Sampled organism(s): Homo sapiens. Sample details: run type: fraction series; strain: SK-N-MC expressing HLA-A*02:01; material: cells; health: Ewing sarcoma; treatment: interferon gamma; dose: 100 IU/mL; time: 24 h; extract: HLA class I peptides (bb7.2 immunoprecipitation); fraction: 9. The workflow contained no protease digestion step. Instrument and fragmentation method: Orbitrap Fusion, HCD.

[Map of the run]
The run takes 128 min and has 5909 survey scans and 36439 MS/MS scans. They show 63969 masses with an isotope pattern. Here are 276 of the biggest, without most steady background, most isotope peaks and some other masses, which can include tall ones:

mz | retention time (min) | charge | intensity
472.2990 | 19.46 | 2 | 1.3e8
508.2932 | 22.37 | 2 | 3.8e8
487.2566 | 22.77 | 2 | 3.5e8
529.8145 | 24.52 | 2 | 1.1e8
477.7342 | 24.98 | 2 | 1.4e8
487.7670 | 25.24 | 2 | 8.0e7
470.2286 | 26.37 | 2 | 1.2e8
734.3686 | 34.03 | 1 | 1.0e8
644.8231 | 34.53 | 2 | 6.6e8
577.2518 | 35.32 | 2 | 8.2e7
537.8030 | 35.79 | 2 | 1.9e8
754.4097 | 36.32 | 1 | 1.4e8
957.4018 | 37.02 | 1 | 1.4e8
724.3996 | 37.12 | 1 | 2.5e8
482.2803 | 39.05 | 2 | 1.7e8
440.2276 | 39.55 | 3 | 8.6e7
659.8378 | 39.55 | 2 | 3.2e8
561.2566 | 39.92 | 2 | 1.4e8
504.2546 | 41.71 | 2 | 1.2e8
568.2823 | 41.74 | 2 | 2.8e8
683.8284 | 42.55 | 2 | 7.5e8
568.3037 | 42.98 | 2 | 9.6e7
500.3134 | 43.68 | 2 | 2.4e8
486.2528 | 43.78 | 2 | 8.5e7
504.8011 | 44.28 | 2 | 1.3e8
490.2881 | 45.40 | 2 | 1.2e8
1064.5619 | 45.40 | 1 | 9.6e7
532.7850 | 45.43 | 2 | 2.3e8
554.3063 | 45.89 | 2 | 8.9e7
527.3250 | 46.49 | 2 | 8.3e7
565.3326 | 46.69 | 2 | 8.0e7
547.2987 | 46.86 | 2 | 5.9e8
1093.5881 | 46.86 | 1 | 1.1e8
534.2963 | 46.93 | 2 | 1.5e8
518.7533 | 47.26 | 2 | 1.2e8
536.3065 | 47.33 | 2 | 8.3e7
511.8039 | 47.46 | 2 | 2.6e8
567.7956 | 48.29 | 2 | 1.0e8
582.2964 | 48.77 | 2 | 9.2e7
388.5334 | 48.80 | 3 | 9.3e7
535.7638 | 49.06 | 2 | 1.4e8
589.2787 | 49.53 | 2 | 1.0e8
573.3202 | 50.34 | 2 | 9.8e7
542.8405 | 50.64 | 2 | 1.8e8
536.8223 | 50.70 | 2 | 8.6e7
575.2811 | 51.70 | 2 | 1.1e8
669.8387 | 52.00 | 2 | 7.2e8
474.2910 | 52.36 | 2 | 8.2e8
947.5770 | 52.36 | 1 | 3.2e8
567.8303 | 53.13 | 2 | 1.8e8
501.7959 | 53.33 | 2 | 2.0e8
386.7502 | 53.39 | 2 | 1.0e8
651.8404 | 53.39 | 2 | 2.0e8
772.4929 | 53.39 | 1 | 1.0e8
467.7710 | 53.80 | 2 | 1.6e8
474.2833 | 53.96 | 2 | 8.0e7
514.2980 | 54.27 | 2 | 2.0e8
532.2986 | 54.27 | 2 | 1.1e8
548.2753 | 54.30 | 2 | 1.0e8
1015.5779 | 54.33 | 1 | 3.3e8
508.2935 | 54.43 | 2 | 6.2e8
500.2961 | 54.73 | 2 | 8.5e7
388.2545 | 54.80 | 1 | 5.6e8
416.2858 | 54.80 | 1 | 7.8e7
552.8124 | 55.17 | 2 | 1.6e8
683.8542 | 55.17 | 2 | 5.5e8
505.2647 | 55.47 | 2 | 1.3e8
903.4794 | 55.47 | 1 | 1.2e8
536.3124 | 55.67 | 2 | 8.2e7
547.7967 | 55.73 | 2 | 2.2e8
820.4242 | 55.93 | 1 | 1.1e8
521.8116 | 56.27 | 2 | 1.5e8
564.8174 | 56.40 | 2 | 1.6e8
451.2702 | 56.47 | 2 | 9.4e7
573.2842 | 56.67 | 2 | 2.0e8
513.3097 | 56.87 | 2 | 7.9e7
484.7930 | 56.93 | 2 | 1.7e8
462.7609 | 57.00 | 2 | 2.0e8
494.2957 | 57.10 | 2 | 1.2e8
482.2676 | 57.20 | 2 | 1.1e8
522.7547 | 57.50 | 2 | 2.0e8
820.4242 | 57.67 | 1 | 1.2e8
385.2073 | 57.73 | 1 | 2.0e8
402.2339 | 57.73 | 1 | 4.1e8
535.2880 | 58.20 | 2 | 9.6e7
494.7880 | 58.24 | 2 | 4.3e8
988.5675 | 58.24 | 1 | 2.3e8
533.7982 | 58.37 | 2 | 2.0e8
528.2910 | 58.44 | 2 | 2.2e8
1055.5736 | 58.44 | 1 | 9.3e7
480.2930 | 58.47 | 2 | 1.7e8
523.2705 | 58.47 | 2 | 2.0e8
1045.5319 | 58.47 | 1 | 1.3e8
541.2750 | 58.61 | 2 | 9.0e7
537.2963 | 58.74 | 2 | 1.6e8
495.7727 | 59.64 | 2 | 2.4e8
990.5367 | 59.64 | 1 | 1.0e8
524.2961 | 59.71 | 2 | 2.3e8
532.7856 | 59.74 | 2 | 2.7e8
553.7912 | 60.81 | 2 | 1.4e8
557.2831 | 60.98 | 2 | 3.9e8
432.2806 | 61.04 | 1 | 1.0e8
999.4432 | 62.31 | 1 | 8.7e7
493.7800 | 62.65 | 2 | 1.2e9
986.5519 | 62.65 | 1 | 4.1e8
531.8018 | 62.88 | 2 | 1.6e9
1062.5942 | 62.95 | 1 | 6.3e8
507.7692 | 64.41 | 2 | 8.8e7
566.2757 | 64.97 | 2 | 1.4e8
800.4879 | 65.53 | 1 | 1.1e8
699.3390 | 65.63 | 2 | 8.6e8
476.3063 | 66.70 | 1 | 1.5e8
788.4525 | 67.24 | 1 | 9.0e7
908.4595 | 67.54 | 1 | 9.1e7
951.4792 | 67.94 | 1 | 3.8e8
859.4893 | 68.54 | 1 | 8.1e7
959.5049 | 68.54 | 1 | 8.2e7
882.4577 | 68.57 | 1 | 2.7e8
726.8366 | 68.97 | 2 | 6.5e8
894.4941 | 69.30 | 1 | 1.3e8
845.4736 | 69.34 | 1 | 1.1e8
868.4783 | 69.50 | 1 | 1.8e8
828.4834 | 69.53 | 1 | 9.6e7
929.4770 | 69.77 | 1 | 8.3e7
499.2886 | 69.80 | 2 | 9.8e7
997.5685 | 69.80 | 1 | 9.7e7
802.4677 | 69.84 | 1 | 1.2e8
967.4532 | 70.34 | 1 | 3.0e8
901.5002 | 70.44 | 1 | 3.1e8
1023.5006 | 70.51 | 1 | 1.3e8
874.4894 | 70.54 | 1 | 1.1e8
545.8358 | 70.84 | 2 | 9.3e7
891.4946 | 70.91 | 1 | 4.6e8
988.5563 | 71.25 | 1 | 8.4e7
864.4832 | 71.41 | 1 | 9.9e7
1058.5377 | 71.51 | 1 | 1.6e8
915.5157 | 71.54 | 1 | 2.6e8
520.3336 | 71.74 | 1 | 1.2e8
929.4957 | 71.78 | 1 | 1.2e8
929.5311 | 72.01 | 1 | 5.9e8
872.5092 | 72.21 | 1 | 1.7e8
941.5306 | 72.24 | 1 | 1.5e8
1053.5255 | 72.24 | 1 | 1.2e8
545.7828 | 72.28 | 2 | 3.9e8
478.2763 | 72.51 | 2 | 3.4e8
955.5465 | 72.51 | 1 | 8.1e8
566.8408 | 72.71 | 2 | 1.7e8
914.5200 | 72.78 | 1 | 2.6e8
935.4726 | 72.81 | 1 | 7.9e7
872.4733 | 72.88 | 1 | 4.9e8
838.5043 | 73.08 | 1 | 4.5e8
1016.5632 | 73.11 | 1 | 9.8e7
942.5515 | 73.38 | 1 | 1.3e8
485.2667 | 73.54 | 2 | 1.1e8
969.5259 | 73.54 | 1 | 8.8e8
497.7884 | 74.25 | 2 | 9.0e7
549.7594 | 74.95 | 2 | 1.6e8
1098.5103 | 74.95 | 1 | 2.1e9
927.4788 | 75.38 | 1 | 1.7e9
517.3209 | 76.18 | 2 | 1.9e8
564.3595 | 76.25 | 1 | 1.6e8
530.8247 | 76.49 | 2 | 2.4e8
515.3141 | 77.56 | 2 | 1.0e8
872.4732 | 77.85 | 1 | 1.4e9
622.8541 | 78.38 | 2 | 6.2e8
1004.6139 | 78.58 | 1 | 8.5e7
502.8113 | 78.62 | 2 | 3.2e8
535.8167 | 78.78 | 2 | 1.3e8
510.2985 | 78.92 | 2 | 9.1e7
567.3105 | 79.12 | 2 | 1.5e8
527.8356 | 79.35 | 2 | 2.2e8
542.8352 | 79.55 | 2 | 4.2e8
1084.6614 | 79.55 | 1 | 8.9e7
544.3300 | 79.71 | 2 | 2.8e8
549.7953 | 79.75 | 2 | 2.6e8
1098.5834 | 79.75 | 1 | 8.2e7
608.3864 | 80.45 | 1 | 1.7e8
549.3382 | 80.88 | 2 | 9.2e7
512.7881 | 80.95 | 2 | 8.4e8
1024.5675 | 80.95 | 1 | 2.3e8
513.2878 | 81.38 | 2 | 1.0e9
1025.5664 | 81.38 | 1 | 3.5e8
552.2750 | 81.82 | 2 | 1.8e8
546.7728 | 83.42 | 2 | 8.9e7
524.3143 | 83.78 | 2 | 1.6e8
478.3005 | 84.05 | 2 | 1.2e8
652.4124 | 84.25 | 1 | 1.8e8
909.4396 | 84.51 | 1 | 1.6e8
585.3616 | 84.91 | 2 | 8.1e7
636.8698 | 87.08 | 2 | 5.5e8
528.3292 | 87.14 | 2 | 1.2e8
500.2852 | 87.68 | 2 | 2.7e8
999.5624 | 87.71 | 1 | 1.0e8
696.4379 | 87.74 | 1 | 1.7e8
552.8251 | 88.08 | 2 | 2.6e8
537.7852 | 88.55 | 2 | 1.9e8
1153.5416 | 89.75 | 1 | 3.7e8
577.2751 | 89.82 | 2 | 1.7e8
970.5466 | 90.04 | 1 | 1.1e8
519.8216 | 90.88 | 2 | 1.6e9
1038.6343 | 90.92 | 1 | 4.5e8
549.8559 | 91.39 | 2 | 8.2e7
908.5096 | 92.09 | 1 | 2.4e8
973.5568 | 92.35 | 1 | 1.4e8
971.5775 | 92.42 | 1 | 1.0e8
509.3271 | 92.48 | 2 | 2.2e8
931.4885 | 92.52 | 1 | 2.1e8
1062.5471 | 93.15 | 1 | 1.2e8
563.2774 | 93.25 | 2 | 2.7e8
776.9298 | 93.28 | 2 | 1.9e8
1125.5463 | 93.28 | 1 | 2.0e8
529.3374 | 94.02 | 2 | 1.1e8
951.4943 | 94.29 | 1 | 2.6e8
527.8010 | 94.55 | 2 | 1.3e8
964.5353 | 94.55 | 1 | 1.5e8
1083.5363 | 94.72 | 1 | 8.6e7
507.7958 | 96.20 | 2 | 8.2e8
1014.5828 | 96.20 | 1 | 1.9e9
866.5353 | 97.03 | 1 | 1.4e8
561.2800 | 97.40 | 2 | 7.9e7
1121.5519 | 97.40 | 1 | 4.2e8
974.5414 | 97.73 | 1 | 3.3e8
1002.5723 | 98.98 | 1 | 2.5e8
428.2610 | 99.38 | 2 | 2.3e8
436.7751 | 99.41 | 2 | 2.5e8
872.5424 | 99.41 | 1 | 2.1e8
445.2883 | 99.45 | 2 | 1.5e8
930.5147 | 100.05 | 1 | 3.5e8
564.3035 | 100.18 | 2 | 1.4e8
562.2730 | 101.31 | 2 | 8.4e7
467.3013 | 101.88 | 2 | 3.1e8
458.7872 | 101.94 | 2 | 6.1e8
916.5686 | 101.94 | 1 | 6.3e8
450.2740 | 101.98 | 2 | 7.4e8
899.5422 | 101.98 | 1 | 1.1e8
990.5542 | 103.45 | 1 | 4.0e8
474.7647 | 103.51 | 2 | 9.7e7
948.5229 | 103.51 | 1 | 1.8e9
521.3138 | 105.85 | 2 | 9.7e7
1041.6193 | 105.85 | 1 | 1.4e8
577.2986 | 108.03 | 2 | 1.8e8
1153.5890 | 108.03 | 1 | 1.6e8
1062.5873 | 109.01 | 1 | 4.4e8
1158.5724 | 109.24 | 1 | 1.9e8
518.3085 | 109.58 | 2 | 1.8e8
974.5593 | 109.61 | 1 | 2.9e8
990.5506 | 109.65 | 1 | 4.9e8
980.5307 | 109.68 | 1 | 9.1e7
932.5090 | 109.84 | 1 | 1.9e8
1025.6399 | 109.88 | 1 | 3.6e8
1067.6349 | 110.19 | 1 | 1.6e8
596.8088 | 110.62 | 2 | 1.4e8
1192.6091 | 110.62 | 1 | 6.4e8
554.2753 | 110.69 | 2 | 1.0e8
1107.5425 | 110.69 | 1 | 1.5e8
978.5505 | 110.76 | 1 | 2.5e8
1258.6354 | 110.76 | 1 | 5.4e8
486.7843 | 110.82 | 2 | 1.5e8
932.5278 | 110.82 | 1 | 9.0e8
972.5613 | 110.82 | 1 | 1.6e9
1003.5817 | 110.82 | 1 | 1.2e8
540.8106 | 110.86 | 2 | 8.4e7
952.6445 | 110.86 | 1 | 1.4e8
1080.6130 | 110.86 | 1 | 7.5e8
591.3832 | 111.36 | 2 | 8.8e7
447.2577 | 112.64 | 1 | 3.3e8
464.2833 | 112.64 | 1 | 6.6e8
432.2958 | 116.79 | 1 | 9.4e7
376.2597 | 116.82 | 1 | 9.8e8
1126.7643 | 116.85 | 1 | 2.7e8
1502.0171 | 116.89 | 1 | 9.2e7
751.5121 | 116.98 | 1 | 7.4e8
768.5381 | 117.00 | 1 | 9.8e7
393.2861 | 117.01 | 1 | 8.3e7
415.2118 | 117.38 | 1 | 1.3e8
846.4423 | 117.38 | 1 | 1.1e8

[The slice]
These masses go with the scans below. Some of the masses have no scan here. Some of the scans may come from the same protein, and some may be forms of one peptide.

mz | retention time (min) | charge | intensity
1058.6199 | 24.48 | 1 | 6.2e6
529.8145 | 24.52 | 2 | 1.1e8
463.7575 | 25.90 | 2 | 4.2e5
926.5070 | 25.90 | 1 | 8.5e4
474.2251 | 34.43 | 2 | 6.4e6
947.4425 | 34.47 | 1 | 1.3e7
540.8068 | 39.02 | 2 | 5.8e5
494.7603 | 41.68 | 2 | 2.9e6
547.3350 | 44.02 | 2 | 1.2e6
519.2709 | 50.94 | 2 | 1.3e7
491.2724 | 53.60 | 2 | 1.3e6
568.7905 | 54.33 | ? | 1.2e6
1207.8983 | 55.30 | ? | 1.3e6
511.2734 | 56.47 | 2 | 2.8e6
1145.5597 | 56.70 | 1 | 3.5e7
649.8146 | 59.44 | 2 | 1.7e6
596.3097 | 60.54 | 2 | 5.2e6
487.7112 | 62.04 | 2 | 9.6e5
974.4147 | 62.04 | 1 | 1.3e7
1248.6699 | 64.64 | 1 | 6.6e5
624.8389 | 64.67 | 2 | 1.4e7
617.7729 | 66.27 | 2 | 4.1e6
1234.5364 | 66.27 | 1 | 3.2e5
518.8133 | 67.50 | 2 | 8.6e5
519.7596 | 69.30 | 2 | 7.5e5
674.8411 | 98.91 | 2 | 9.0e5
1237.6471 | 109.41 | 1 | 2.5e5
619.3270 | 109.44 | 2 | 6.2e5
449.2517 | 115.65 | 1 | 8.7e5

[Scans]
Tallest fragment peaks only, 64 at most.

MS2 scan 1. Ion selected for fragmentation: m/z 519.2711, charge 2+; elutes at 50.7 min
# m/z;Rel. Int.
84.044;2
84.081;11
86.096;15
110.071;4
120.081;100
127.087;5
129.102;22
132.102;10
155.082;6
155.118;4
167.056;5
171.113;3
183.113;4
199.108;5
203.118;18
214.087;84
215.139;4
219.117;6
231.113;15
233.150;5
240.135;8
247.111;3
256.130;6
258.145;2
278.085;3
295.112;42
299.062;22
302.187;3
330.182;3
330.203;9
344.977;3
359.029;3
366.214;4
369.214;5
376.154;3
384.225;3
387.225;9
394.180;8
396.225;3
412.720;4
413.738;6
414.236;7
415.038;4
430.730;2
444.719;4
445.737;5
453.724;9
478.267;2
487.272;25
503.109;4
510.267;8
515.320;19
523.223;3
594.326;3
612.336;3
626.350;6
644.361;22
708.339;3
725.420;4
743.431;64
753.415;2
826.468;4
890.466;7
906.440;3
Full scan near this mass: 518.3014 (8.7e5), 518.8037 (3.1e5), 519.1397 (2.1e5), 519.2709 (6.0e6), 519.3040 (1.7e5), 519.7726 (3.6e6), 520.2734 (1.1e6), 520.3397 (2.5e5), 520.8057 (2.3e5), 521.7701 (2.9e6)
Peptide call: FM[+15.9949]VEKGPTL 99%
Source protein: Ubiquitin-conjugating enzyme E2 J2 (UBE2J2, Q8N2K1)
Peak annotations:
  84.044 Imm-E-18
  84.081 Imm-K-17
  86.096 Imm-L/I
  120.081 Imm-F
  127.087 int GP-28
  132.102 y1
  155.082 int GP
  171.113 int PT-28
  199.108 int PT
  215.139 y2-18
  219.117 int M[+15.9949]V-28
  231.113 b2-64
  233.150 y2
  240.135 int EK-18
  247.111 int M[+15.9949]V
  256.130 int GPT
  258.145 int EK
  295.112 b2
  330.182 b3-64
  330.203 y3
  369.214 y4-18
  376.154 int M[+15.9949]VE
  384.225 int KGPT
  387.225 y4
  394.180 b3
  413.738 y8-64^2+
  414.236 int VEKG
  444.719 b8-18^2+
  445.737 y8^2+
  453.724 b8^2+
  487.272 precursor-64^2+
  510.267 precursor-18^2+
  515.320 y5
  523.223 b4
  626.350 y6-18
  644.361 y6
  708.339 b6
  725.420 y7-18
  743.431 y7
  826.468 y8-64
  890.466 y8
  906.440 b8

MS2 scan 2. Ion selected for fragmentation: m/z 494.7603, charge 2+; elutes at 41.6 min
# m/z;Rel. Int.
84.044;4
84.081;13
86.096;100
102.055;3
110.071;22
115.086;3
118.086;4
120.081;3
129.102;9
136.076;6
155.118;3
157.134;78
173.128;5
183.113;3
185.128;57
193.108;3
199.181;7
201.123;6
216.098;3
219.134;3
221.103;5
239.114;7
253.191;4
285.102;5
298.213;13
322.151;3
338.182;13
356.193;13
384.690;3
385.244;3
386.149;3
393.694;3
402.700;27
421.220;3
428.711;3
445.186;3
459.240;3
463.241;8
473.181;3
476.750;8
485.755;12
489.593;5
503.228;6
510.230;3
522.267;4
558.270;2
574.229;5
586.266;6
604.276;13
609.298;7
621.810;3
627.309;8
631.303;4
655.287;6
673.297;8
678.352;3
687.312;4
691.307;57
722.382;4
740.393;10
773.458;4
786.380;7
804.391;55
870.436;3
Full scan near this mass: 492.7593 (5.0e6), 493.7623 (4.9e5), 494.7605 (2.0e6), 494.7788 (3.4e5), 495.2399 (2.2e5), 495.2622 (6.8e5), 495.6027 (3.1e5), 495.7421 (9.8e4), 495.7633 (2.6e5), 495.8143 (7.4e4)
Peptide call: ALLSTM[+15.9949]HTV 99%
Source protein: Auxilin (DNAJC6, O75061)
Peak annotations:
  86.096 Imm-L/I
  110.071 Imm-H
  118.086 y1
  157.134 a2
  185.128 b2
  201.123 y2-18
  219.134 y2
  221.103 int HT-18
  239.114 int HT
  285.102 int M[+15.9949]H
  298.213 b3
  338.182 y3-18
  356.193 y3
  385.244 b4
  386.149 int TM[+15.9949]H
  393.694 y7-18^2+
  402.700 y7^2+
  459.240 y8^2+
  473.181 int STM[+15.9949]H
  485.755 precursor-18^2+
  503.228 y4
  586.266 y5-18
  604.276 y5
  627.309 y6-64
  673.297 y6-18
  691.307 y6
  740.393 y7-64
  786.380 y7-18
  804.391 y7

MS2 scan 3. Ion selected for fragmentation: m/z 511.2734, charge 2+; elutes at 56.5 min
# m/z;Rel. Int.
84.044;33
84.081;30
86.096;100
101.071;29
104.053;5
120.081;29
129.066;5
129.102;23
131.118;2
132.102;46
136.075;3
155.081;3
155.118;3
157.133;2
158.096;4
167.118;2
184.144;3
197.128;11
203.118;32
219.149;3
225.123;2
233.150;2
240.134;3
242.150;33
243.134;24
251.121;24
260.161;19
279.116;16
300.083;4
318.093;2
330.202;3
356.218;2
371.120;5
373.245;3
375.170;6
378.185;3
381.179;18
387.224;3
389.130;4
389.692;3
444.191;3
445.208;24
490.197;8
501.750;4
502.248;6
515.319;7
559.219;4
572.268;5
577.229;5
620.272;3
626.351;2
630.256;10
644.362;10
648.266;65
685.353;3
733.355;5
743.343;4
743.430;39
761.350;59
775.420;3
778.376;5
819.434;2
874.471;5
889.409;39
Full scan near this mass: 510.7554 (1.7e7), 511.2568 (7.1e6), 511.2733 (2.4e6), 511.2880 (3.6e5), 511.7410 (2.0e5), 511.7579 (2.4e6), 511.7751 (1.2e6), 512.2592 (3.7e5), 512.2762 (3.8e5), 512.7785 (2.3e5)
Relative to scan 1, the neutral mass is about 16.00 Da lighter. Shared peaks include scan 1's y1, y2, y3, y4, y5, y6 and y7. Shifted by that mass: scan 1's b2 to 279.116, b3 to 378.185, y8 to 874.471.
Peptide call: FMVEKGPTL 99%
Source protein: Ubiquitin-conjugating enzyme E2 J2 (UBE2J2, Q8N2K1)
Peak annotations:
  84.044 Imm-E-18
  84.081 Imm-K-17
  86.096 Imm-L/I
  104.053 Imm-M
  120.081 Imm-F
  132.102 y1
  233.150 y2
  251.121 a2
  279.116 b2
  330.202 y3
  378.185 b3
  387.224 y4
  515.319 y5
  626.351 y6-18
  644.362 y6
  743.430 y7
  874.471 y8
Another precursor seems to contribute: KMDDSALQL (2+, m/z 510.76): y2 260.161, y3 373.245, b3 375.170, b4 490.197, b5 577.229, b6 648.266, b7 761.350, b8 889.409

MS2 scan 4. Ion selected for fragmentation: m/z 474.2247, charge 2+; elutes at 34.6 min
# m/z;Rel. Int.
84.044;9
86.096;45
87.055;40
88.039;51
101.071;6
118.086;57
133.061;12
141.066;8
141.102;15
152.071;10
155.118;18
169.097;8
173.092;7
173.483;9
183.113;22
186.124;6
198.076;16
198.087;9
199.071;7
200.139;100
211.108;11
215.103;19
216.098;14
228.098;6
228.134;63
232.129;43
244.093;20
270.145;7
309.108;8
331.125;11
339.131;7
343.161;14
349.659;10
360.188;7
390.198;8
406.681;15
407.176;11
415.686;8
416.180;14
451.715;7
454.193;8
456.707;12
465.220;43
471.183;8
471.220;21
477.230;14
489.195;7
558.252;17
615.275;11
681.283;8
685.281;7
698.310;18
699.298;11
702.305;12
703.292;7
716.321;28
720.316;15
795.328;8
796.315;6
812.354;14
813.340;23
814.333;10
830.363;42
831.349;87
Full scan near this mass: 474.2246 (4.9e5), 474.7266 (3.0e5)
Peptide call: NLDQSGTNV 99%
Source protein: Apolipoprotein L2 (APOL2, Q9BQE5)
Peak annotations:
  84.044 Imm-Q-17
  86.096 Imm-L/I
  87.055 a1
  88.039 Imm-D
  101.071 Imm-Q
  118.086 y1
  198.087 int QS-18
  200.139 a2
  211.108 b2-17
  215.103 y2-17
  216.098 int QS
  228.134 b2
  232.129 y2
  244.093 int DQ
  331.125 int DQS
  343.161 b3
  390.198 y4
  454.193 b4-17
  465.220 precursor-18^2+
  471.220 b4
  477.230 y5
  558.252 b5
  615.275 b6
  698.310 b7-18
  699.298 b7-17
  702.305 y7-18
  703.292 y7-17
  716.321 b7
  720.316 y7
  812.354 b8-18
  813.340 b8-17
  830.363 b8

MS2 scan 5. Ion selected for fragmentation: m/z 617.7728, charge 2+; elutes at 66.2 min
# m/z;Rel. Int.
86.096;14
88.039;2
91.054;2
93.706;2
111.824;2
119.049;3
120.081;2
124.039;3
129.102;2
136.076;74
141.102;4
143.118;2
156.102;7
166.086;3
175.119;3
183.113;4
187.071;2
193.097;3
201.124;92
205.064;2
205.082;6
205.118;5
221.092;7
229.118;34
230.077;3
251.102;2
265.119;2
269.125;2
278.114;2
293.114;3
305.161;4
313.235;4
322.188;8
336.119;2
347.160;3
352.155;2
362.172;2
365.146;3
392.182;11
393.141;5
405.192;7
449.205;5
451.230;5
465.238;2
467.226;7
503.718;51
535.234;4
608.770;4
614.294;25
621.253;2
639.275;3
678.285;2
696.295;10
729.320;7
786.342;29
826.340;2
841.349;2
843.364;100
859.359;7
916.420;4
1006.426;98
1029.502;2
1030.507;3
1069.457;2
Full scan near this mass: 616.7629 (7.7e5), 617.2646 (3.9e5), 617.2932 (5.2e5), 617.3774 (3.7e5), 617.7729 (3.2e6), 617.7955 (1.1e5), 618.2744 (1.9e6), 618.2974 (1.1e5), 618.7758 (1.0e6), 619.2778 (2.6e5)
Peptide call: DIYGGDYERF 99%
Source protein: Pantothenate kinase 3 (PANK3, Q9H999) (or a close relative)
Peak annotations:
  86.096 Imm-L/I
  88.039 a1
  120.081 Imm-F
  136.076 Imm-Y
  166.086 y1
  193.097 int YG-28
  201.124 a2
  221.092 int YG
  229.118 b2
  230.077 int GGD
  265.119 int YE-28
  278.114 int YGG
  293.114 int YE
  305.161 y2-17
  322.188 y2
  336.119 int GDY
  392.182 b3
  393.141 int YGGD
  449.205 b4
  451.230 y3
  503.718 y8^2+
  535.234 b9^2+
  608.770 precursor-18^2+
  614.294 y4
  621.253 b6
  729.320 y5
  786.342 y6
  826.340 y7-17
  843.364 y7
  1006.426 y8
  1069.457 b9

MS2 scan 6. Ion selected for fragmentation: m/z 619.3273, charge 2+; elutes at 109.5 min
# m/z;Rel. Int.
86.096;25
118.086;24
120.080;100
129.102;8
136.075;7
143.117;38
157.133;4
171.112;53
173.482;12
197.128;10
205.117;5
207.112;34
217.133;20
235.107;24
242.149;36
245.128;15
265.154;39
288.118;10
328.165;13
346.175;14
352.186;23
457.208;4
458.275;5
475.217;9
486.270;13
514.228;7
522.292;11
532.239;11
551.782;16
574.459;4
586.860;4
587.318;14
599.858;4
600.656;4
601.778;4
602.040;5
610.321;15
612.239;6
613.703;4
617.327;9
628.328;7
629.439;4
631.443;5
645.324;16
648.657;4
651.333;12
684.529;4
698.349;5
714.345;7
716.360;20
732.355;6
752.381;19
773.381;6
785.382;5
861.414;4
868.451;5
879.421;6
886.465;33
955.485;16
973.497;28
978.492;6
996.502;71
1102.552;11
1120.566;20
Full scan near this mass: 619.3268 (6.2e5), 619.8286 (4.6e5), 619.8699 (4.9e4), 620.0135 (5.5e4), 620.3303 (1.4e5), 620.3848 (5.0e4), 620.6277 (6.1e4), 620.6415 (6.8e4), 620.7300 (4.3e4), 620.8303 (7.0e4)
Peptide call: GLAPFTEGISFV 99%
Source protein: Apolipoprotein L2 (APOL2, Q9BQE5)
Peak annotations:
  86.096 Imm-L/I
  118.086 y1
  120.080 Imm-F
  143.117 a2
  171.112 b2
  207.112 int SF-28
  217.133 int PF-28
  235.107 int SF
  242.149 b3
  245.128 int PF
  265.154 y2
  288.118 int TEG
  328.165 int PFT-18
  346.175 int PFT
  352.186 y3
  458.275 a5
  475.217 int PFTE
  486.270 b5
  522.292 y5
  532.239 int PFTEG
  587.318 b6
  610.321 precursor-18^2+
  645.324 int PFTEGI
  651.333 y6
  698.349 b7-18
  716.360 b7
  752.381 y7
  773.381 b8
  868.451 b9-18
  886.465 b9
  955.485 b10-18
  973.497 b10
  978.492 y9-18
  996.502 y9
  1102.552 b11-18
  1120.566 b11

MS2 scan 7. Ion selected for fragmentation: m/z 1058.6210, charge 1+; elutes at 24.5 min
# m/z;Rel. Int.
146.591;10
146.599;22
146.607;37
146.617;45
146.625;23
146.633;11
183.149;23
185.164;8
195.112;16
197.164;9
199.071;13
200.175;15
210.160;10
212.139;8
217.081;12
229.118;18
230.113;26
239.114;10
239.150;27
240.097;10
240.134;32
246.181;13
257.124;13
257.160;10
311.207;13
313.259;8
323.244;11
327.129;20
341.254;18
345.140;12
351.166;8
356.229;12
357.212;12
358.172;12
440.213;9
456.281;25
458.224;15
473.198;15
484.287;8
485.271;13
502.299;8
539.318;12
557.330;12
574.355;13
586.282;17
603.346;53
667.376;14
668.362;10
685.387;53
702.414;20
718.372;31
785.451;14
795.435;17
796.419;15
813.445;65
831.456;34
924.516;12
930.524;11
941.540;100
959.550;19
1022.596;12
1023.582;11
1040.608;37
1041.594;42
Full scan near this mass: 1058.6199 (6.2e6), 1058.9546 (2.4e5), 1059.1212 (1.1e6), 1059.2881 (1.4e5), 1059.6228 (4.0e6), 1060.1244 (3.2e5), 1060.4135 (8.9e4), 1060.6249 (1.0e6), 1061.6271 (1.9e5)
Peptide call: KVIDTQQKV 99%
Source protein: Prefoldin subunit 1 (PFDN1, O60925)
Peak annotations:
  199.071 int DT-18
  200.175 a2
  217.081 int DT
  229.118 int ID
  230.113 int TQ
  246.181 y2
  257.124 int QQ
  257.160 int QK
  313.259 a3
  327.129 int DTQ-18
  341.254 b3
  345.140 int DTQ
  356.229 y3-18
  358.172 int TQQ
  456.281 b4
  458.224 int IDTQ
  473.198 int DTQQ
  484.287 y4-18
  485.271 y4-17
  502.299 y4
  539.318 b5-18
  557.330 b5
  603.346 y5
  667.376 b6-18
  668.362 b6-17
  685.387 b6
  718.372 y6
  785.451 a7
  795.435 b7-18
  796.419 b7-17
  813.445 b7
  831.456 y7
  924.516 b8-17
  930.524 y8
  941.540 b8
  1040.608 precursor-18
  1041.594 precursor-17

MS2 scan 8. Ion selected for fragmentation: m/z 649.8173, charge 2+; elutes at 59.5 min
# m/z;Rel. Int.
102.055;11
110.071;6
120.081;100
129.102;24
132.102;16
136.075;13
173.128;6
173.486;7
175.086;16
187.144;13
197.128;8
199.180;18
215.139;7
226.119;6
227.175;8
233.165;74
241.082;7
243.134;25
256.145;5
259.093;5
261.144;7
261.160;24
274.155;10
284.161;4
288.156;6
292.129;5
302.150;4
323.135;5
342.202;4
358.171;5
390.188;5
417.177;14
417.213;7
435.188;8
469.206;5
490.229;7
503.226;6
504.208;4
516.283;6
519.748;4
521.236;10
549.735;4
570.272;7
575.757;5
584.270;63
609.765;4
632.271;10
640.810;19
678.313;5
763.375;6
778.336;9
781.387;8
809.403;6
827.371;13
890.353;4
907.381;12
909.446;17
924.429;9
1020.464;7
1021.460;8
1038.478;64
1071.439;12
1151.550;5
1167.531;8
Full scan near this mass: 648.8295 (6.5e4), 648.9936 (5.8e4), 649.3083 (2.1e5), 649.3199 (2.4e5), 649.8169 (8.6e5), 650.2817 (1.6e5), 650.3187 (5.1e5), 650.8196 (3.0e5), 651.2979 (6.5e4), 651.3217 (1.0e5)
Peptide call: FLNDKYQEEL 99%
Source protein: Ubiquitin carboxyl-terminal hydrolase 15 (USP15, Q9Y4E8)
Peak annotations:
  102.055 Imm-E
  120.081 Imm-F
  132.102 y1
  136.075 Imm-Y
  233.165 a2
  241.082 int EE-18
  243.134 y2-18
  259.093 int EE
  261.144 y2
  261.160 b2
  292.129 int YQ
  358.171 int NDK
  390.188 y3
  490.229 b4
  519.748 b8^2+
  521.236 int NDKY
  575.757 b9-17^2+
  584.270 b9^2+
  640.810 precursor-18^2+
  763.375 b6-18
  781.387 b6
  809.403 y6
  909.446 b7
  924.429 y7
  1021.460 b8-17
  1151.550 y9
  1167.531 b9

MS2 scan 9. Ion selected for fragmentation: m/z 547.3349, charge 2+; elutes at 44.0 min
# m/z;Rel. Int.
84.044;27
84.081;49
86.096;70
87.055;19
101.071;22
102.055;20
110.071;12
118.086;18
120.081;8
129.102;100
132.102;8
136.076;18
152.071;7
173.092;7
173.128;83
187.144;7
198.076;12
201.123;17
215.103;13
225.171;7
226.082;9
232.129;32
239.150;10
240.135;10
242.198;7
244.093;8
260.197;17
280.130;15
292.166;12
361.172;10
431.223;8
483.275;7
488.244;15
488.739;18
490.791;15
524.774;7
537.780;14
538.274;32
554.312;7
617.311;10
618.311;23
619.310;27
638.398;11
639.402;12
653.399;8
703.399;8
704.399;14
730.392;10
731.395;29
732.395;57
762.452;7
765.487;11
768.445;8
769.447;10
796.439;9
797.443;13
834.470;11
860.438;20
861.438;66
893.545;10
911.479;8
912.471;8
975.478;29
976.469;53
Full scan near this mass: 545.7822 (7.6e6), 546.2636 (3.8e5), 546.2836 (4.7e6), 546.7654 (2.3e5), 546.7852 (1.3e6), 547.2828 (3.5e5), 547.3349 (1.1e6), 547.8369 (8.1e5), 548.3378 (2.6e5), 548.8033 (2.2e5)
Peptide call: SLQKTIYKL 98%
Source protein: Rho-associated protein kinase 1 (ROCK1, Q13464)
Peak annotations:
  84.044 Imm-Q-17
  84.081 Imm-K-17
  86.096 Imm-L/I
  101.071 Imm-Q
  132.102 y1
  136.076 Imm-Y
  173.128 a2
  201.123 b2
  260.197 y2
  653.399 b6-18
  765.487 y6
  834.470 b7
  893.545 y7

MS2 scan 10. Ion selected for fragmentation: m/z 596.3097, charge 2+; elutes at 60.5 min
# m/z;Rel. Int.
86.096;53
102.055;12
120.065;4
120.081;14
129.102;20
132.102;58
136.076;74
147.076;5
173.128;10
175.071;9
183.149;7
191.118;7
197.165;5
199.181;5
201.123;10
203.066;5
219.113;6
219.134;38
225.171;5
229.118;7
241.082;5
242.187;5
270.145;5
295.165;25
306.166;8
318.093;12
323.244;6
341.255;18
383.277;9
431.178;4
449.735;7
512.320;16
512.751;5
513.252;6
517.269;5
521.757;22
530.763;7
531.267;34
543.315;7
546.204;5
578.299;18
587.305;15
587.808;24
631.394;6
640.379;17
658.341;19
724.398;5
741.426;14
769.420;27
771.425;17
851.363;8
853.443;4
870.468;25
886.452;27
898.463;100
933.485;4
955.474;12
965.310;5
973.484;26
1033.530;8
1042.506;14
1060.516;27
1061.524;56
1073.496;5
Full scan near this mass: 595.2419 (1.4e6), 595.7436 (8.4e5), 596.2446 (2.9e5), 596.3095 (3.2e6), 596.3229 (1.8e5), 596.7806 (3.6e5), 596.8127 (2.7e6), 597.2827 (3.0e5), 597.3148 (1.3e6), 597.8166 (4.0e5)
Peptide call: KLVSDDLDSSL 99%
Source protein: Phosphatidylinositol-binding clathrin assembly protein (PICALM, Q13492)
Peak annotations:
  86.096 Imm-L/I
  132.102 y1
  201.123 y2-18
  219.134 y2
  242.187 b2
  306.166 y3
  318.093 int SDD
  323.244 b3-18
  341.255 b3
  431.178 int SDDL
  521.757 b10-18^2+
  530.763 b10^2+
  543.315 b5
  587.305 precursor-18^2+
  658.341 b6
  771.425 b7
  851.363 y8
  886.452 b8
  955.474 b9-18
  973.484 b9
  1042.506 b10-18
  1060.516 b10

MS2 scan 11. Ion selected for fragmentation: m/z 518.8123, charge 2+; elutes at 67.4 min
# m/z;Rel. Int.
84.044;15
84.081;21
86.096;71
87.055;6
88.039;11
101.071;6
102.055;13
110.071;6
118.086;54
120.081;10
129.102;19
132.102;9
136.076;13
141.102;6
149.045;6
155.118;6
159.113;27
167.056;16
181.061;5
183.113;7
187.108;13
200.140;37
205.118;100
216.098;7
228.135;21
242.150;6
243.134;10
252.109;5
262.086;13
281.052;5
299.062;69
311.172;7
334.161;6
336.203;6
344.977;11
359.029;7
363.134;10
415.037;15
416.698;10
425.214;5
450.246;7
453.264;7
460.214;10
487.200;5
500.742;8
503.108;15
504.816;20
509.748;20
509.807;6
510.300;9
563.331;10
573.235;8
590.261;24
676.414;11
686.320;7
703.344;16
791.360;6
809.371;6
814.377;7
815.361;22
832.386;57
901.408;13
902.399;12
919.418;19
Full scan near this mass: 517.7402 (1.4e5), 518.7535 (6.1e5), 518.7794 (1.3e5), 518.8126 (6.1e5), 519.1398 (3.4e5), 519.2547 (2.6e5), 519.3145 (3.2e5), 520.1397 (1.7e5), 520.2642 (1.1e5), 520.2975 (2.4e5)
Peptide call: VVHNILTQL 98%
Source protein: Sp110 nuclear body protein (SP110, Q9HB58)
Peak annotations:
  84.044 Imm-Q-17
  86.096 Imm-L/I
  87.055 Imm-N
  101.071 Imm-Q
  110.071 Imm-H
  132.102 y1
  242.150 y2-18
  243.134 y2-17
  336.203 b3
  450.246 b4
  453.264 b8^2+
  509.807 precursor-18^2+
  510.300 precursor-17^2+
  563.331 b5
  676.414 b6
Another precursor seems to contribute: NLTNM[+15.9949]LESV (2+, m/z 518.75): y1 118.086, y2 205.118, b2 228.135, y3 334.161, b5 590.261, b6 703.344, y7 809.371, b7 832.386, b8 919.418

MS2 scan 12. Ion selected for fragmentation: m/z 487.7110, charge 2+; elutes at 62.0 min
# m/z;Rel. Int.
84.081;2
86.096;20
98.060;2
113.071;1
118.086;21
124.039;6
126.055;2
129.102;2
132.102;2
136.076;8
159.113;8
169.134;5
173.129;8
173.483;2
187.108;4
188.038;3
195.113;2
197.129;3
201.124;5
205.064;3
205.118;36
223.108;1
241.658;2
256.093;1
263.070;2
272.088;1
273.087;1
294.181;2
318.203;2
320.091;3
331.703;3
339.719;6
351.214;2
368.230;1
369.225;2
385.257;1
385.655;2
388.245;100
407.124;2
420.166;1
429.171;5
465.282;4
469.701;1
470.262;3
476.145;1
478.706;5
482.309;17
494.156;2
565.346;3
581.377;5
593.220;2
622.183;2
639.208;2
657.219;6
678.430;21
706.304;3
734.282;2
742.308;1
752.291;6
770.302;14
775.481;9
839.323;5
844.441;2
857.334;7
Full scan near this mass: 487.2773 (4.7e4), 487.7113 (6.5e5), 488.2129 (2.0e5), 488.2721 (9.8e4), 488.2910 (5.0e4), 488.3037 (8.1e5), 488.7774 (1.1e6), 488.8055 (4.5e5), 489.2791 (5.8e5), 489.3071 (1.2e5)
Peptide call: GM[+15.9949]DSSYLSV 99%
Source protein: Homeobox protein aristaless-like 4 (ALX4, Q9H161)
Peak annotations:
  86.096 Imm-L/I
  118.086 y1
  136.076 Imm-Y
  187.108 y2-18
  205.064 b2
  205.118 y2
  256.093 b3-64
  318.203 y3
  320.091 b3
  407.124 b4
  476.145 b5-18
  478.706 precursor-18^2+
  494.156 b5
  593.220 b6-64
  639.208 b6-18
  657.219 b6
  706.304 b7-64
  742.308 a7
  752.291 b7-18
  770.302 b7
  839.323 b8-18
  857.334 b8
Another precursor seems to contribute: SLPPVPPRL (2+, m/z 488.30): y1 132.102, b2 201.124, y3 385.257, y4 482.309, y5 581.377, y6 678.430, y7 775.481

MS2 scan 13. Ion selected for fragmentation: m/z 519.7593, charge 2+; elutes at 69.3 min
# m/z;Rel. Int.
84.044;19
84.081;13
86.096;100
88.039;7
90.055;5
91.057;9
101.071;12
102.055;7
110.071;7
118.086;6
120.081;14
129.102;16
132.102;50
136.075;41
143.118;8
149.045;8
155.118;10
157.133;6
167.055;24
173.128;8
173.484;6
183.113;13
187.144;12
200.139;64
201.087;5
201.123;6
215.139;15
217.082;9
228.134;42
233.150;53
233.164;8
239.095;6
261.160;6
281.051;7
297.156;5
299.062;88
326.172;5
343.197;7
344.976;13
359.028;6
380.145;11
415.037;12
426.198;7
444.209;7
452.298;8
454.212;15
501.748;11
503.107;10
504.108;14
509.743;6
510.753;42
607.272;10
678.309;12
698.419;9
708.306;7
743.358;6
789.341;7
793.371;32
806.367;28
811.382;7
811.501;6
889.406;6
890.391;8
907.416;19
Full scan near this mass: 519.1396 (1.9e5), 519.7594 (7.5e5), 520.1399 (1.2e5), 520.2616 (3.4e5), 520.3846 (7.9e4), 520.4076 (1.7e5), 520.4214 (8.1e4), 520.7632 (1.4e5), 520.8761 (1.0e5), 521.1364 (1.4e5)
Peptide call: NLSEYAQTL 99%
Source protein: Putative RNA-binding protein 15B (RBM15B, Q8NDT2)
Peak annotations:
  84.044 Imm-E-18
  86.096 Imm-L/I
  101.071 Imm-Q
  102.055 Imm-E
  132.102 y1
  136.075 Imm-Y
  173.128 int LS-28
  183.113 int LS-18
  200.139 a2
  201.123 int LS
  215.139 y2-18
  217.082 int SE
  228.134 b2
  233.150 y2
  297.156 b3-18
  343.197 y3-18
  380.145 int SEY
  426.198 b4-18
  444.209 b4
  510.753 precursor-18^2+
  607.272 b5
  678.309 b6
  789.341 b7-17
  793.371 y7-18
  806.367 b7
  811.382 y7
  889.406 b8-18
  890.391 b8-17
  907.416 b8

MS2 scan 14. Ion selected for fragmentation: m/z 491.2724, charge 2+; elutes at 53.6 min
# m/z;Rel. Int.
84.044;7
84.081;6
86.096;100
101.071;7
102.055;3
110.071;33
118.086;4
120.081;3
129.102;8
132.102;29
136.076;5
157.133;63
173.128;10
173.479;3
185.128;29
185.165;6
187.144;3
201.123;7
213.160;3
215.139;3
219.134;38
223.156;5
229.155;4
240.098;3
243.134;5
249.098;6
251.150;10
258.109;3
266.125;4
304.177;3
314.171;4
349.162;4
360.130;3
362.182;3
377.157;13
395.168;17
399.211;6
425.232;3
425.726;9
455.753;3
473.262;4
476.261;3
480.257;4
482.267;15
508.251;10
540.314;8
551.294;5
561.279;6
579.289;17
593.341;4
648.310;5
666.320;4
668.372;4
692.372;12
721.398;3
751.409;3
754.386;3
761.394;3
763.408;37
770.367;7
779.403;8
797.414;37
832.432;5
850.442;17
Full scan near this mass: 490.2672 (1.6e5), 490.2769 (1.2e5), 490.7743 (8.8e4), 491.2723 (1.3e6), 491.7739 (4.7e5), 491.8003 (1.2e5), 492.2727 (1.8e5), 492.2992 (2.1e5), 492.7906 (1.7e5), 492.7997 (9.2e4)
Peptide call: ALEQHLASL 99%
Source protein: Phosphatidylinositol-binding clathrin assembly protein (PICALM, Q13492)
Peak annotations:
  84.044 Imm-E-18
  86.096 Imm-L/I
  101.071 Imm-Q
  102.055 Imm-E
  110.071 Imm-H
  132.102 y1
  157.133 a2
  185.128 b2
  201.123 y2-18
  215.139 int LE-28
  219.134 y2
  223.156 int HL-28
  240.098 int EQ-18
  243.134 int LE
  251.150 int HL
  258.109 int EQ
  266.125 int QH
  314.171 b3
  377.157 int EQH-18
  395.168 int EQH
  399.211 y7^2+
  425.726 b8^2+
  455.753 y8^2+
  482.267 precursor-18^2+
  508.251 int LEQH
  540.314 y5
  551.294 a5
  561.279 b5-18
  579.289 b5
  668.372 y6
  692.372 b6
  763.408 b7
  779.403 y7-18
  797.414 y7
  832.432 b8-18
  850.442 b8

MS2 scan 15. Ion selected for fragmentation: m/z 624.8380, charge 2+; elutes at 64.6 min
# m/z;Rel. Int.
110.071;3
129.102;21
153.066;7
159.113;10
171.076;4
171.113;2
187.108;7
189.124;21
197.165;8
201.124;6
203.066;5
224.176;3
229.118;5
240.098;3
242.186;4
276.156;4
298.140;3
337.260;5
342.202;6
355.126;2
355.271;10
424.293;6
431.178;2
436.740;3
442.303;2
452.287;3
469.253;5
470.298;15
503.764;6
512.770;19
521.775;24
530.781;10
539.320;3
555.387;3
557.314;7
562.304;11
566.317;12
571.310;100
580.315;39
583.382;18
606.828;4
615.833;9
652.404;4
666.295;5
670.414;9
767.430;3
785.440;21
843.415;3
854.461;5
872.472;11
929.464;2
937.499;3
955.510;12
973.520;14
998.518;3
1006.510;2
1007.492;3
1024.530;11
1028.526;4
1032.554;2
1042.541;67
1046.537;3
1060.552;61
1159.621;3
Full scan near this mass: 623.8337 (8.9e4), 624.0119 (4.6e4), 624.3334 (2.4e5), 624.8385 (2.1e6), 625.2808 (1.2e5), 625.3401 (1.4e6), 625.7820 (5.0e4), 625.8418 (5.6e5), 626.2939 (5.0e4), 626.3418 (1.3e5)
Peptide call: KLLDLSDSTSVA 99%
Source protein: Rho-associated protein kinase 1 (ROCK1, Q13464)
Peak annotations:
  159.113 int SV-28
  171.113 y2-18
  187.108 int SV
  189.124 y2
  201.124 int LS
  203.066 int SD
  224.176 b2-18
  229.118 int LD
  242.186 b2
  276.156 y3
  337.260 b3-18
  342.202 int LLD
  355.271 b3
  431.178 int DLSD
  436.740 b8^2+
  442.303 a4
  452.287 b4-18
  470.298 b4
  521.775 b10-18^2+
  530.781 b10^2+
  555.387 a5
  571.310 b11-18^2+
  580.315 b11^2+
  583.382 b5
  615.833 precursor-18^2+
  652.404 b6-18
  666.295 y7
  670.414 b6
  767.430 b7-18
  785.440 b7
  854.461 b8-18
  872.472 b8
  955.510 b9-18
  973.520 b9
  1007.492 y10
  1032.554 a10
  1042.541 b10-18
  1060.552 b10
  1159.621 b11

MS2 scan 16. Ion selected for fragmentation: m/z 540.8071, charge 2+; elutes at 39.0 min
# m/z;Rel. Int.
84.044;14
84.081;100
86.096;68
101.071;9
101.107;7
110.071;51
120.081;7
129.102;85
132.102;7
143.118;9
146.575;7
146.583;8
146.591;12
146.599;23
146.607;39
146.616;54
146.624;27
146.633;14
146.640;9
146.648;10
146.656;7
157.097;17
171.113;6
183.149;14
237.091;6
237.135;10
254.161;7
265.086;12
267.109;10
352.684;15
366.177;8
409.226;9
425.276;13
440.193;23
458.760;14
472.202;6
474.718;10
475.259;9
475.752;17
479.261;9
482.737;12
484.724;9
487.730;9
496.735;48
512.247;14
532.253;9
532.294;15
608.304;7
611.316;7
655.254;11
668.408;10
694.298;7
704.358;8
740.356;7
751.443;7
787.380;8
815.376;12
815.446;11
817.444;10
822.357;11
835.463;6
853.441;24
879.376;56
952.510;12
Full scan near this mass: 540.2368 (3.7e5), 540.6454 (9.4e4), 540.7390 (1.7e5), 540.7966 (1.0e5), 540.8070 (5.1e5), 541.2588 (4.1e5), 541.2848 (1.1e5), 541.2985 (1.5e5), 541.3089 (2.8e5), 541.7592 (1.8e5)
Peptide call: KVLEVHENL 99%
Source protein: Coiled-coil domain-containing protein 85C (CCDC85C, A6NKD9)
Peak annotations:
  84.044 Imm-E-18
  84.081 Imm-K-17
  86.096 Imm-L/I
  101.107 a1
  110.071 Imm-H
  132.102 y1
  366.177 int EVH
  475.259 b8^2+
  479.261 int LEVH
  512.247 y4
  532.294 precursor-17^2+
  611.316 y5
  740.356 y6
  835.463 b7
  853.441 y7
  952.510 y8

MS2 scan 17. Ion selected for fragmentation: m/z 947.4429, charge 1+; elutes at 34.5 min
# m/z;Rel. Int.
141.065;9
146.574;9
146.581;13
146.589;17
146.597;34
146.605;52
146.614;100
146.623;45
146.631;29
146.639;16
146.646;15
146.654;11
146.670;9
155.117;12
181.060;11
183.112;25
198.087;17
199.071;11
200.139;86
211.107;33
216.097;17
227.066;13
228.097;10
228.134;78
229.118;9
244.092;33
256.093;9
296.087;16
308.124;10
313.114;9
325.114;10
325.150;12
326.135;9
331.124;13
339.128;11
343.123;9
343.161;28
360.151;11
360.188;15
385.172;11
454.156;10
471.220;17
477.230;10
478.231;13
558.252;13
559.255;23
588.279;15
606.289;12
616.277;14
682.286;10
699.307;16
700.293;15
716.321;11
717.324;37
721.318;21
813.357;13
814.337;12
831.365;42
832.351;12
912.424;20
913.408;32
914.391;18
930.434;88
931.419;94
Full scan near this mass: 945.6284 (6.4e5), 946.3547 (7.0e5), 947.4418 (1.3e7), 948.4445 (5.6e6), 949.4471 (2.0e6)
The same neutral mass as scan 4, at another charge and at about the same time. Recurring here: that scan's b2, b3, b4, b5, b7 and y5.
Peptide call: NLDQSGTNV 99%
Source protein: Apolipoprotein L2 (APOL2, Q9BQE5)
Peak annotations:
  200.139 a2
  228.134 b2
  313.114 int DQS-18
  331.124 int DQS
  343.161 b3
  360.151 int SGTN
  471.220 b4
  477.230 y5
  558.252 b5
  716.321 b7

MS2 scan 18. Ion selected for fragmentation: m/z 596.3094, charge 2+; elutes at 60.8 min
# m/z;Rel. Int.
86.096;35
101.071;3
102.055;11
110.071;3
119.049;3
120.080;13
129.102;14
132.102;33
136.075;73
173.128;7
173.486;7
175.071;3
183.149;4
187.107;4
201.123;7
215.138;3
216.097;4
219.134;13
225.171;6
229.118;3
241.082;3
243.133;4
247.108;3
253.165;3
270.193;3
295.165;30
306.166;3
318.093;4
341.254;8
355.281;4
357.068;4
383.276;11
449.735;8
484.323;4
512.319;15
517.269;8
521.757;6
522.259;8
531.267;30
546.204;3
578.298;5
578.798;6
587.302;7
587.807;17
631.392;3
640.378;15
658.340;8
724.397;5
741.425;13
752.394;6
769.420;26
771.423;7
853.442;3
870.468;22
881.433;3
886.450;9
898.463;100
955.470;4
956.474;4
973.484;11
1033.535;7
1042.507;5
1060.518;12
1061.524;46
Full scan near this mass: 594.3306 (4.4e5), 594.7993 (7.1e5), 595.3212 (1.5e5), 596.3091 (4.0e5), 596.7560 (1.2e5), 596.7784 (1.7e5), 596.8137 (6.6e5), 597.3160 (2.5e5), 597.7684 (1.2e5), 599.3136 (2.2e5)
The same precursor as scan 10 and at about the same time. Recurring here: scan 10's b6, b7, b8, b9, b10, y1, y2 and y3.
Peptide call: KLVSDDLDSSL 99%
Source protein: Phosphatidylinositol-binding clathrin assembly protein (PICALM, Q13492)
Peak annotations:
  86.096 Imm-L/I
  132.102 y1
  201.123 y2-18
  219.134 y2
  306.166 y3
  318.093 int SDD
  341.254 b3
  521.757 b10-18^2+
  587.302 precursor-18^2+
  658.340 b6
  771.423 b7
  886.450 b8
  955.470 b9-18
  956.474 b9-18 iso1
  973.484 b9
  1042.507 b10-18
  1060.518 b10

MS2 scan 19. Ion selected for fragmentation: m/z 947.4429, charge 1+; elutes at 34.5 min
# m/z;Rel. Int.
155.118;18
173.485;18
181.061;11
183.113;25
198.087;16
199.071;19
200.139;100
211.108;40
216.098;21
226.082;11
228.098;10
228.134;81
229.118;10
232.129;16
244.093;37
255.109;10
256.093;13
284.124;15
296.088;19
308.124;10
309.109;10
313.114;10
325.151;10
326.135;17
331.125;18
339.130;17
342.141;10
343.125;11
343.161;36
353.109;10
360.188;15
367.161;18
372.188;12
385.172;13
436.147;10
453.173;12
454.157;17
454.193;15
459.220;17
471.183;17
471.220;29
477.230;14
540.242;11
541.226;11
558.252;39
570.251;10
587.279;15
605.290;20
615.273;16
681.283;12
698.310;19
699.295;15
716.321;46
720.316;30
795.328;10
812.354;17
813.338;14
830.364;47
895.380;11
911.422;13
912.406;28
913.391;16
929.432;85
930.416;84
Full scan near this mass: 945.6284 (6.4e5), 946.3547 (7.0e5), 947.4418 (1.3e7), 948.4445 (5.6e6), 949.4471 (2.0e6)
Same precursor as scan 17 and at about the same time. Shared peaks include scan 17's b2, b3, b4, b5, b7 and y5.
Peptide call: NLDQSGTNV 99%
Source protein: Apolipoprotein L2 (APOL2, Q9BQE5)
Peak annotations:
  198.087 int QS-18
  200.139 a2
  216.098 int QS
  228.134 b2
  229.118 int LD
  232.129 y2
  244.093 int DQ
  313.114 int DQS-18
  331.125 int DQS
  343.161 b3
  372.188 y4-18
  454.193 b4-17
  459.220 y5-18
  471.220 b4
  477.230 y5
  540.242 b5-18
  541.226 b5-17
  558.252 b5
  587.279 y6-18
  605.290 y6
  615.273 b6
  698.310 b7-18
  699.295 b7-17
  716.321 b7
  720.316 y7
  812.354 b8-18
  813.338 b8-17
  830.364 b8
  929.432 precursor-18
  930.416 precursor-17

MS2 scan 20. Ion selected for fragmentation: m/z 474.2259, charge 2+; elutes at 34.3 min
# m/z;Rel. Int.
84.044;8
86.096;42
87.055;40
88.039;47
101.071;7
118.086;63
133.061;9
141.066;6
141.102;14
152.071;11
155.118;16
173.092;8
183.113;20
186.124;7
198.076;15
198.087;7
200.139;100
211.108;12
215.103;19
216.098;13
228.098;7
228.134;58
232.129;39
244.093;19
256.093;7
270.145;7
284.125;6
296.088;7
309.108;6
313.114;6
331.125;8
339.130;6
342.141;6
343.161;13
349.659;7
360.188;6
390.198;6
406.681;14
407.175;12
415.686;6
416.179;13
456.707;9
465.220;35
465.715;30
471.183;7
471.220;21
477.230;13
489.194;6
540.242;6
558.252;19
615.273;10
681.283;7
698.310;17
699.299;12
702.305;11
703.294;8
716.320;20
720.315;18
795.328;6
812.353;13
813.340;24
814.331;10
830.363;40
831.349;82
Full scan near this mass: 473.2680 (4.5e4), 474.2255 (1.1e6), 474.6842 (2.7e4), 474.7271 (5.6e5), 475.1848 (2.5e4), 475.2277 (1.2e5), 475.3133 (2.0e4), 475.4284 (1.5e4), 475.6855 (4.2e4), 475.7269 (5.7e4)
The same neutral mass as scan 17, at another charge and at about the same time. Recurring here: that scan's b2, b3, b4, b5, b7 and y5.
Peptide call: NLDQSGTNV 99%
Source protein: Apolipoprotein L2 (APOL2, Q9BQE5)
Peak annotations:
  84.044 Imm-Q-17
  86.096 Imm-L/I
  87.055 a1
  88.039 Imm-D
  101.071 Imm-Q
  118.086 y1
  198.087 int QS-18
  200.139 a2
  211.108 b2-17
  215.103 y2-17
  216.098 int QS
  228.134 b2
  232.129 y2
  244.093 int DQ
  313.114 int DQS-18
  331.125 int DQS
  343.161 b3
  390.198 y4
  465.220 precursor-18^2+
  465.715 precursor-17^2+
  471.220 b4
  477.230 y5
  540.242 b5-18
  558.252 b5
  615.273 b6
  698.310 b7-18
  699.299 b7-17
  702.305 y7-18
  703.294 y7-17
  716.320 b7
  720.315 y7
  812.353 b8-18
  813.340 b8-17
  830.363 b8

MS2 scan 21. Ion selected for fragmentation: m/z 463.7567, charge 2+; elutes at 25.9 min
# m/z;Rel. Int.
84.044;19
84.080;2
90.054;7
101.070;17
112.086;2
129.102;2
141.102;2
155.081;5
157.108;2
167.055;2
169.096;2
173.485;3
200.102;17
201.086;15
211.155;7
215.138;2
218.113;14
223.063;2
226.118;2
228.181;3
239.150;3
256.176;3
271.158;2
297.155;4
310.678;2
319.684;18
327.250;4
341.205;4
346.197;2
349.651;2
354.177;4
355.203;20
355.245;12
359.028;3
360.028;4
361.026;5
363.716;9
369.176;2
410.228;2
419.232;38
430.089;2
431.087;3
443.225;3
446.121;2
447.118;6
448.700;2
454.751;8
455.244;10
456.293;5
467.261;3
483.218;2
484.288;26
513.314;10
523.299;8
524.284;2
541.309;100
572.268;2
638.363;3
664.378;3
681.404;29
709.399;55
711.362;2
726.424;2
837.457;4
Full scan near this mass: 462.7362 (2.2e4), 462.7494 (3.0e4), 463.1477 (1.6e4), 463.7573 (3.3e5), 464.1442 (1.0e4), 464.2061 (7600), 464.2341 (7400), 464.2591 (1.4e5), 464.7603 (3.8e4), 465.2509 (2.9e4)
Peptide call: RVVEGPAQA 99%
Source protein: Apolipoprotein L2 (APOL2, Q9BQE5)
Peak annotations:
  84.044 Imm-E-18
  90.054 y1
  101.070 Imm-Q
  112.086 Imm-R-17
  141.102 int PA-28
  155.081 int GP
  169.096 int PA
  200.102 y2-18
  201.086 y2-17
  218.113 y2
  226.118 int GPA
  228.181 a2
  239.150 b2-17
  256.176 b2
  271.158 b5^2+
  297.155 int PAQ
  310.678 b6-18^2+
  319.684 b6^2+
  327.250 a3
  346.197 b7-18^2+
  354.177 int GPAQ
  355.203 b7^2+
  355.245 b3
  369.176 y4-17
  410.228 b8-18^2+
  419.232 b8^2+
  443.225 y5
  454.751 precursor-18^2+
  455.244 precursor-17^2+
  456.293 a4
  467.261 b4-17
  484.288 b4
  513.314 a5
  523.299 b5-18
  524.284 b5-17
  541.309 b5
  572.268 y6
  638.363 b6
  681.404 a7
  709.399 b7
  837.457 b8

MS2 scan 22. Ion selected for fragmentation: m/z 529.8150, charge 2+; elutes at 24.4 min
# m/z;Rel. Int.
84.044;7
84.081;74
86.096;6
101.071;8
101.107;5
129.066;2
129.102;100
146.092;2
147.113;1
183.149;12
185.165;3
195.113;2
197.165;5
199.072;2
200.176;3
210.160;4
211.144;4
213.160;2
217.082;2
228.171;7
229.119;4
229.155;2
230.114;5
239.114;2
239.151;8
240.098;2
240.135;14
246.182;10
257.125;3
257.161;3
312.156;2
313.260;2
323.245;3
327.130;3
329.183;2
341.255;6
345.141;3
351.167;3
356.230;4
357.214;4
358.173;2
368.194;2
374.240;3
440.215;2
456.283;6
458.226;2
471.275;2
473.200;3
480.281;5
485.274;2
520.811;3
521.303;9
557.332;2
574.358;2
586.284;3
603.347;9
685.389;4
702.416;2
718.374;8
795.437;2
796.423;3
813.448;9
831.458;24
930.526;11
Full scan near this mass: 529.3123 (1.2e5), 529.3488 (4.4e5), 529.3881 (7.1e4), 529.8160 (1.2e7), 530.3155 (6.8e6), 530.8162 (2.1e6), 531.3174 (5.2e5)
The same neutral mass as scan 7, in a different charge state and at about the same time. Shared peaks include scan 7's b5, b6, b7, y2, y5, y6, y7 and y8.
Peptide call: KVIDTQQKV 99%
Source protein: Prefoldin subunit 1 (PFDN1, O60925)
Peak annotations:
  84.044 Imm-Q-17
  84.081 Imm-K-17
  86.096 Imm-L/I
  101.071 Imm-Q
  101.107 a1
  200.176 a2
  210.160 b2-18
  211.144 b2-17
  228.171 b2
  229.155 y2-17
  246.182 y2
  313.260 a3
  323.245 b3-18
  327.130 int DTQ-18
  341.255 b3
  345.141 int DTQ
  356.230 y3-18
  357.214 y3-17
  358.173 int TQQ
  374.240 y3
  456.283 b4
  458.226 int IDTQ
  471.275 b8^2+
  473.200 int DTQQ
  485.274 y4-17
  520.811 precursor-18^2+
  521.303 precursor-17^2+
  557.332 b5
  603.347 y5
  685.389 b6
  718.374 y6
  795.437 b7-18
  796.423 b7-17
  813.448 b7
  831.458 y7
  930.526 y8

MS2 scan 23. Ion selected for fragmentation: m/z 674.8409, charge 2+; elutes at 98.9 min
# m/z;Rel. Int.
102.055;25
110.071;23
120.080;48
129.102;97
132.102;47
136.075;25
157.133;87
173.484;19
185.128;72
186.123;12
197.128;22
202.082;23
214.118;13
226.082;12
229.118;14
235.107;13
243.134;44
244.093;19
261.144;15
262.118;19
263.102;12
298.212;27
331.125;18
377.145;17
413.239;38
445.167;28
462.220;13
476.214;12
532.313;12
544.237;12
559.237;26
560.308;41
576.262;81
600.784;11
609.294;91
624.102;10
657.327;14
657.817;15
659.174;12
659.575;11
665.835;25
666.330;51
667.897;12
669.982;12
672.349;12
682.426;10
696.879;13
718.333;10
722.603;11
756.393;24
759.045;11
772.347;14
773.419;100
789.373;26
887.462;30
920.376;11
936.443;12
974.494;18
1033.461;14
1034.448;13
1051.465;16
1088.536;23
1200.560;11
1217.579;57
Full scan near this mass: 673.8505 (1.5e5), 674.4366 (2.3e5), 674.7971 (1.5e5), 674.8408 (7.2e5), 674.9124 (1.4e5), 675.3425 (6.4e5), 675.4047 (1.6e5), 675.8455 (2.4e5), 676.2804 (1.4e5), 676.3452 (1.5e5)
Peptide call: ALLDFNVNSNEL 99%
Source protein: Phosphatidylinositol-binding clathrin assembly protein (PICALM, Q13492)
Peak annotations:
  102.055 Imm-E
  120.080 Imm-F
  132.102 y1
  157.133 a2
  185.128 b2
  186.123 int NV-28
  202.082 int NS
  214.118 int NV
  226.082 int NE-18
  229.118 int LD
  235.107 int DF-28
  243.134 y2-18
  244.093 int NE
  261.144 y2
  262.118 int FN
  263.102 int DF
  298.212 b3
  331.125 int SNE
  377.145 int DFN
  413.239 b4
  445.167 int NSNE
  462.220 y4
  476.214 int DFNV
  532.313 a5
  559.237 y5-17
  560.308 b5
  576.262 y5
  657.327 b6-17
  665.835 precursor-18^2+
  666.330 precursor-17^2+
  756.393 b7-17
  772.347 y7-17
  773.419 b7
  789.373 y7
  887.462 b8
  936.443 y8
  974.494 b9
  1033.461 y9-18
  1034.448 y9-17
  1051.465 y9
  1088.536 b10
  1200.560 b11-17
  1217.579 b11

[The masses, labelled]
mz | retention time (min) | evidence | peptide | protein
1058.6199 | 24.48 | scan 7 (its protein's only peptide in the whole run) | KVIDTQQKV | PFDN1 (rests on one peptide)
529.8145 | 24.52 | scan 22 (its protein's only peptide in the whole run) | KVIDTQQKV | PFDN1 (rests on one peptide)
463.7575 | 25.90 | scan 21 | RVVEGPAQA | APOL2
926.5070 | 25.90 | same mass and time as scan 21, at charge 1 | RVVEGPAQA | APOL2
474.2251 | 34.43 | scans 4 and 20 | NLDQSGTNV | APOL2
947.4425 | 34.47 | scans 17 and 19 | NLDQSGTNV | APOL2
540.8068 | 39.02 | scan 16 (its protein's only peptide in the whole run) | KVLEVHENL | CCDC85C (rests on one peptide)
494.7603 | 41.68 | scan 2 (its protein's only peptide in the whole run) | ALLSTM[+15.9949]HTV | DNAJC6 (rests on one peptide)
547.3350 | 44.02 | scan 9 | SLQKTIYKL | ROCK1
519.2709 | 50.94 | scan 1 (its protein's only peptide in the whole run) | FM[+15.9949]VEKGPTL | UBE2J2 (rests on one peptide)
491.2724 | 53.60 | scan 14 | ALEQHLASL | PICALM
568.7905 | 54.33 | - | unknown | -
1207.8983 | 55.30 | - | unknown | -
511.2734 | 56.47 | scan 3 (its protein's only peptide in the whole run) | FMVEKGPTL | UBE2J2 (rests on one peptide)
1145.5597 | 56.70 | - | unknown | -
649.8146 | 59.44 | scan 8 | FLNDKYQEEL | USP15
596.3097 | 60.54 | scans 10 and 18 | KLVSDDLDSSL | PICALM
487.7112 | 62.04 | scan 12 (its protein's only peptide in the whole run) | GM[+15.9949]DSSYLSV | ALX4 (rests on one peptide)
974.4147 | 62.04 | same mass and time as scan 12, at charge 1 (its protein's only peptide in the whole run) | GM[+15.9949]DSSYLSV | ALX4 (rests on one peptide)
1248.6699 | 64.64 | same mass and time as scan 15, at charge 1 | KLLDLSDSTSVA | ROCK1
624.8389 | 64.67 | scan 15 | KLLDLSDSTSVA | ROCK1
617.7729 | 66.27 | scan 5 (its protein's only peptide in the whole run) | DIYGGDYERF | PANK3 (or a close relative) (rests on one peptide)
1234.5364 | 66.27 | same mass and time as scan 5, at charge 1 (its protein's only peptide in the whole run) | DIYGGDYERF | PANK3 (or a close relative) (rests on one peptide)
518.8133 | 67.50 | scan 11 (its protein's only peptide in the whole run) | VVHNILTQL | SP110 (rests on one peptide)
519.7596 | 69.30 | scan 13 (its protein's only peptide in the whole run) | NLSEYAQTL | RBM15B (rests on one peptide)
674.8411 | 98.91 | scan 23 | ALLDFNVNSNEL | PICALM
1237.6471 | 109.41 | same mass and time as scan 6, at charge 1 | GLAPFTEGISFV | APOL2
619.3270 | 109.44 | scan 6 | GLAPFTEGISFV | APOL2
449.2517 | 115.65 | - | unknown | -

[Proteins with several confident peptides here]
- Scans 4, 6, 17, 19, 20 and 21: 3 peptides of Apolipoprotein L2 (APOL2, Q9BQE5). These scans cover residues 136-147, 183-191 and 259-267 of its 337 residues.
- Scans 9 and 15: 2 peptides of Rho-associated protein kinase 1 (ROCK1, Q13464). These scans cover residues 427-435 and 1093-1104 of its 1354 residues.
- Scans 10, 14, 18 and 23: 3 peptides of Phosphatidylinositol-binding clathrin assembly protein (PICALM, Q13492). These scans cover residues 177-188, 277-285 and 534-544 of its 652 residues.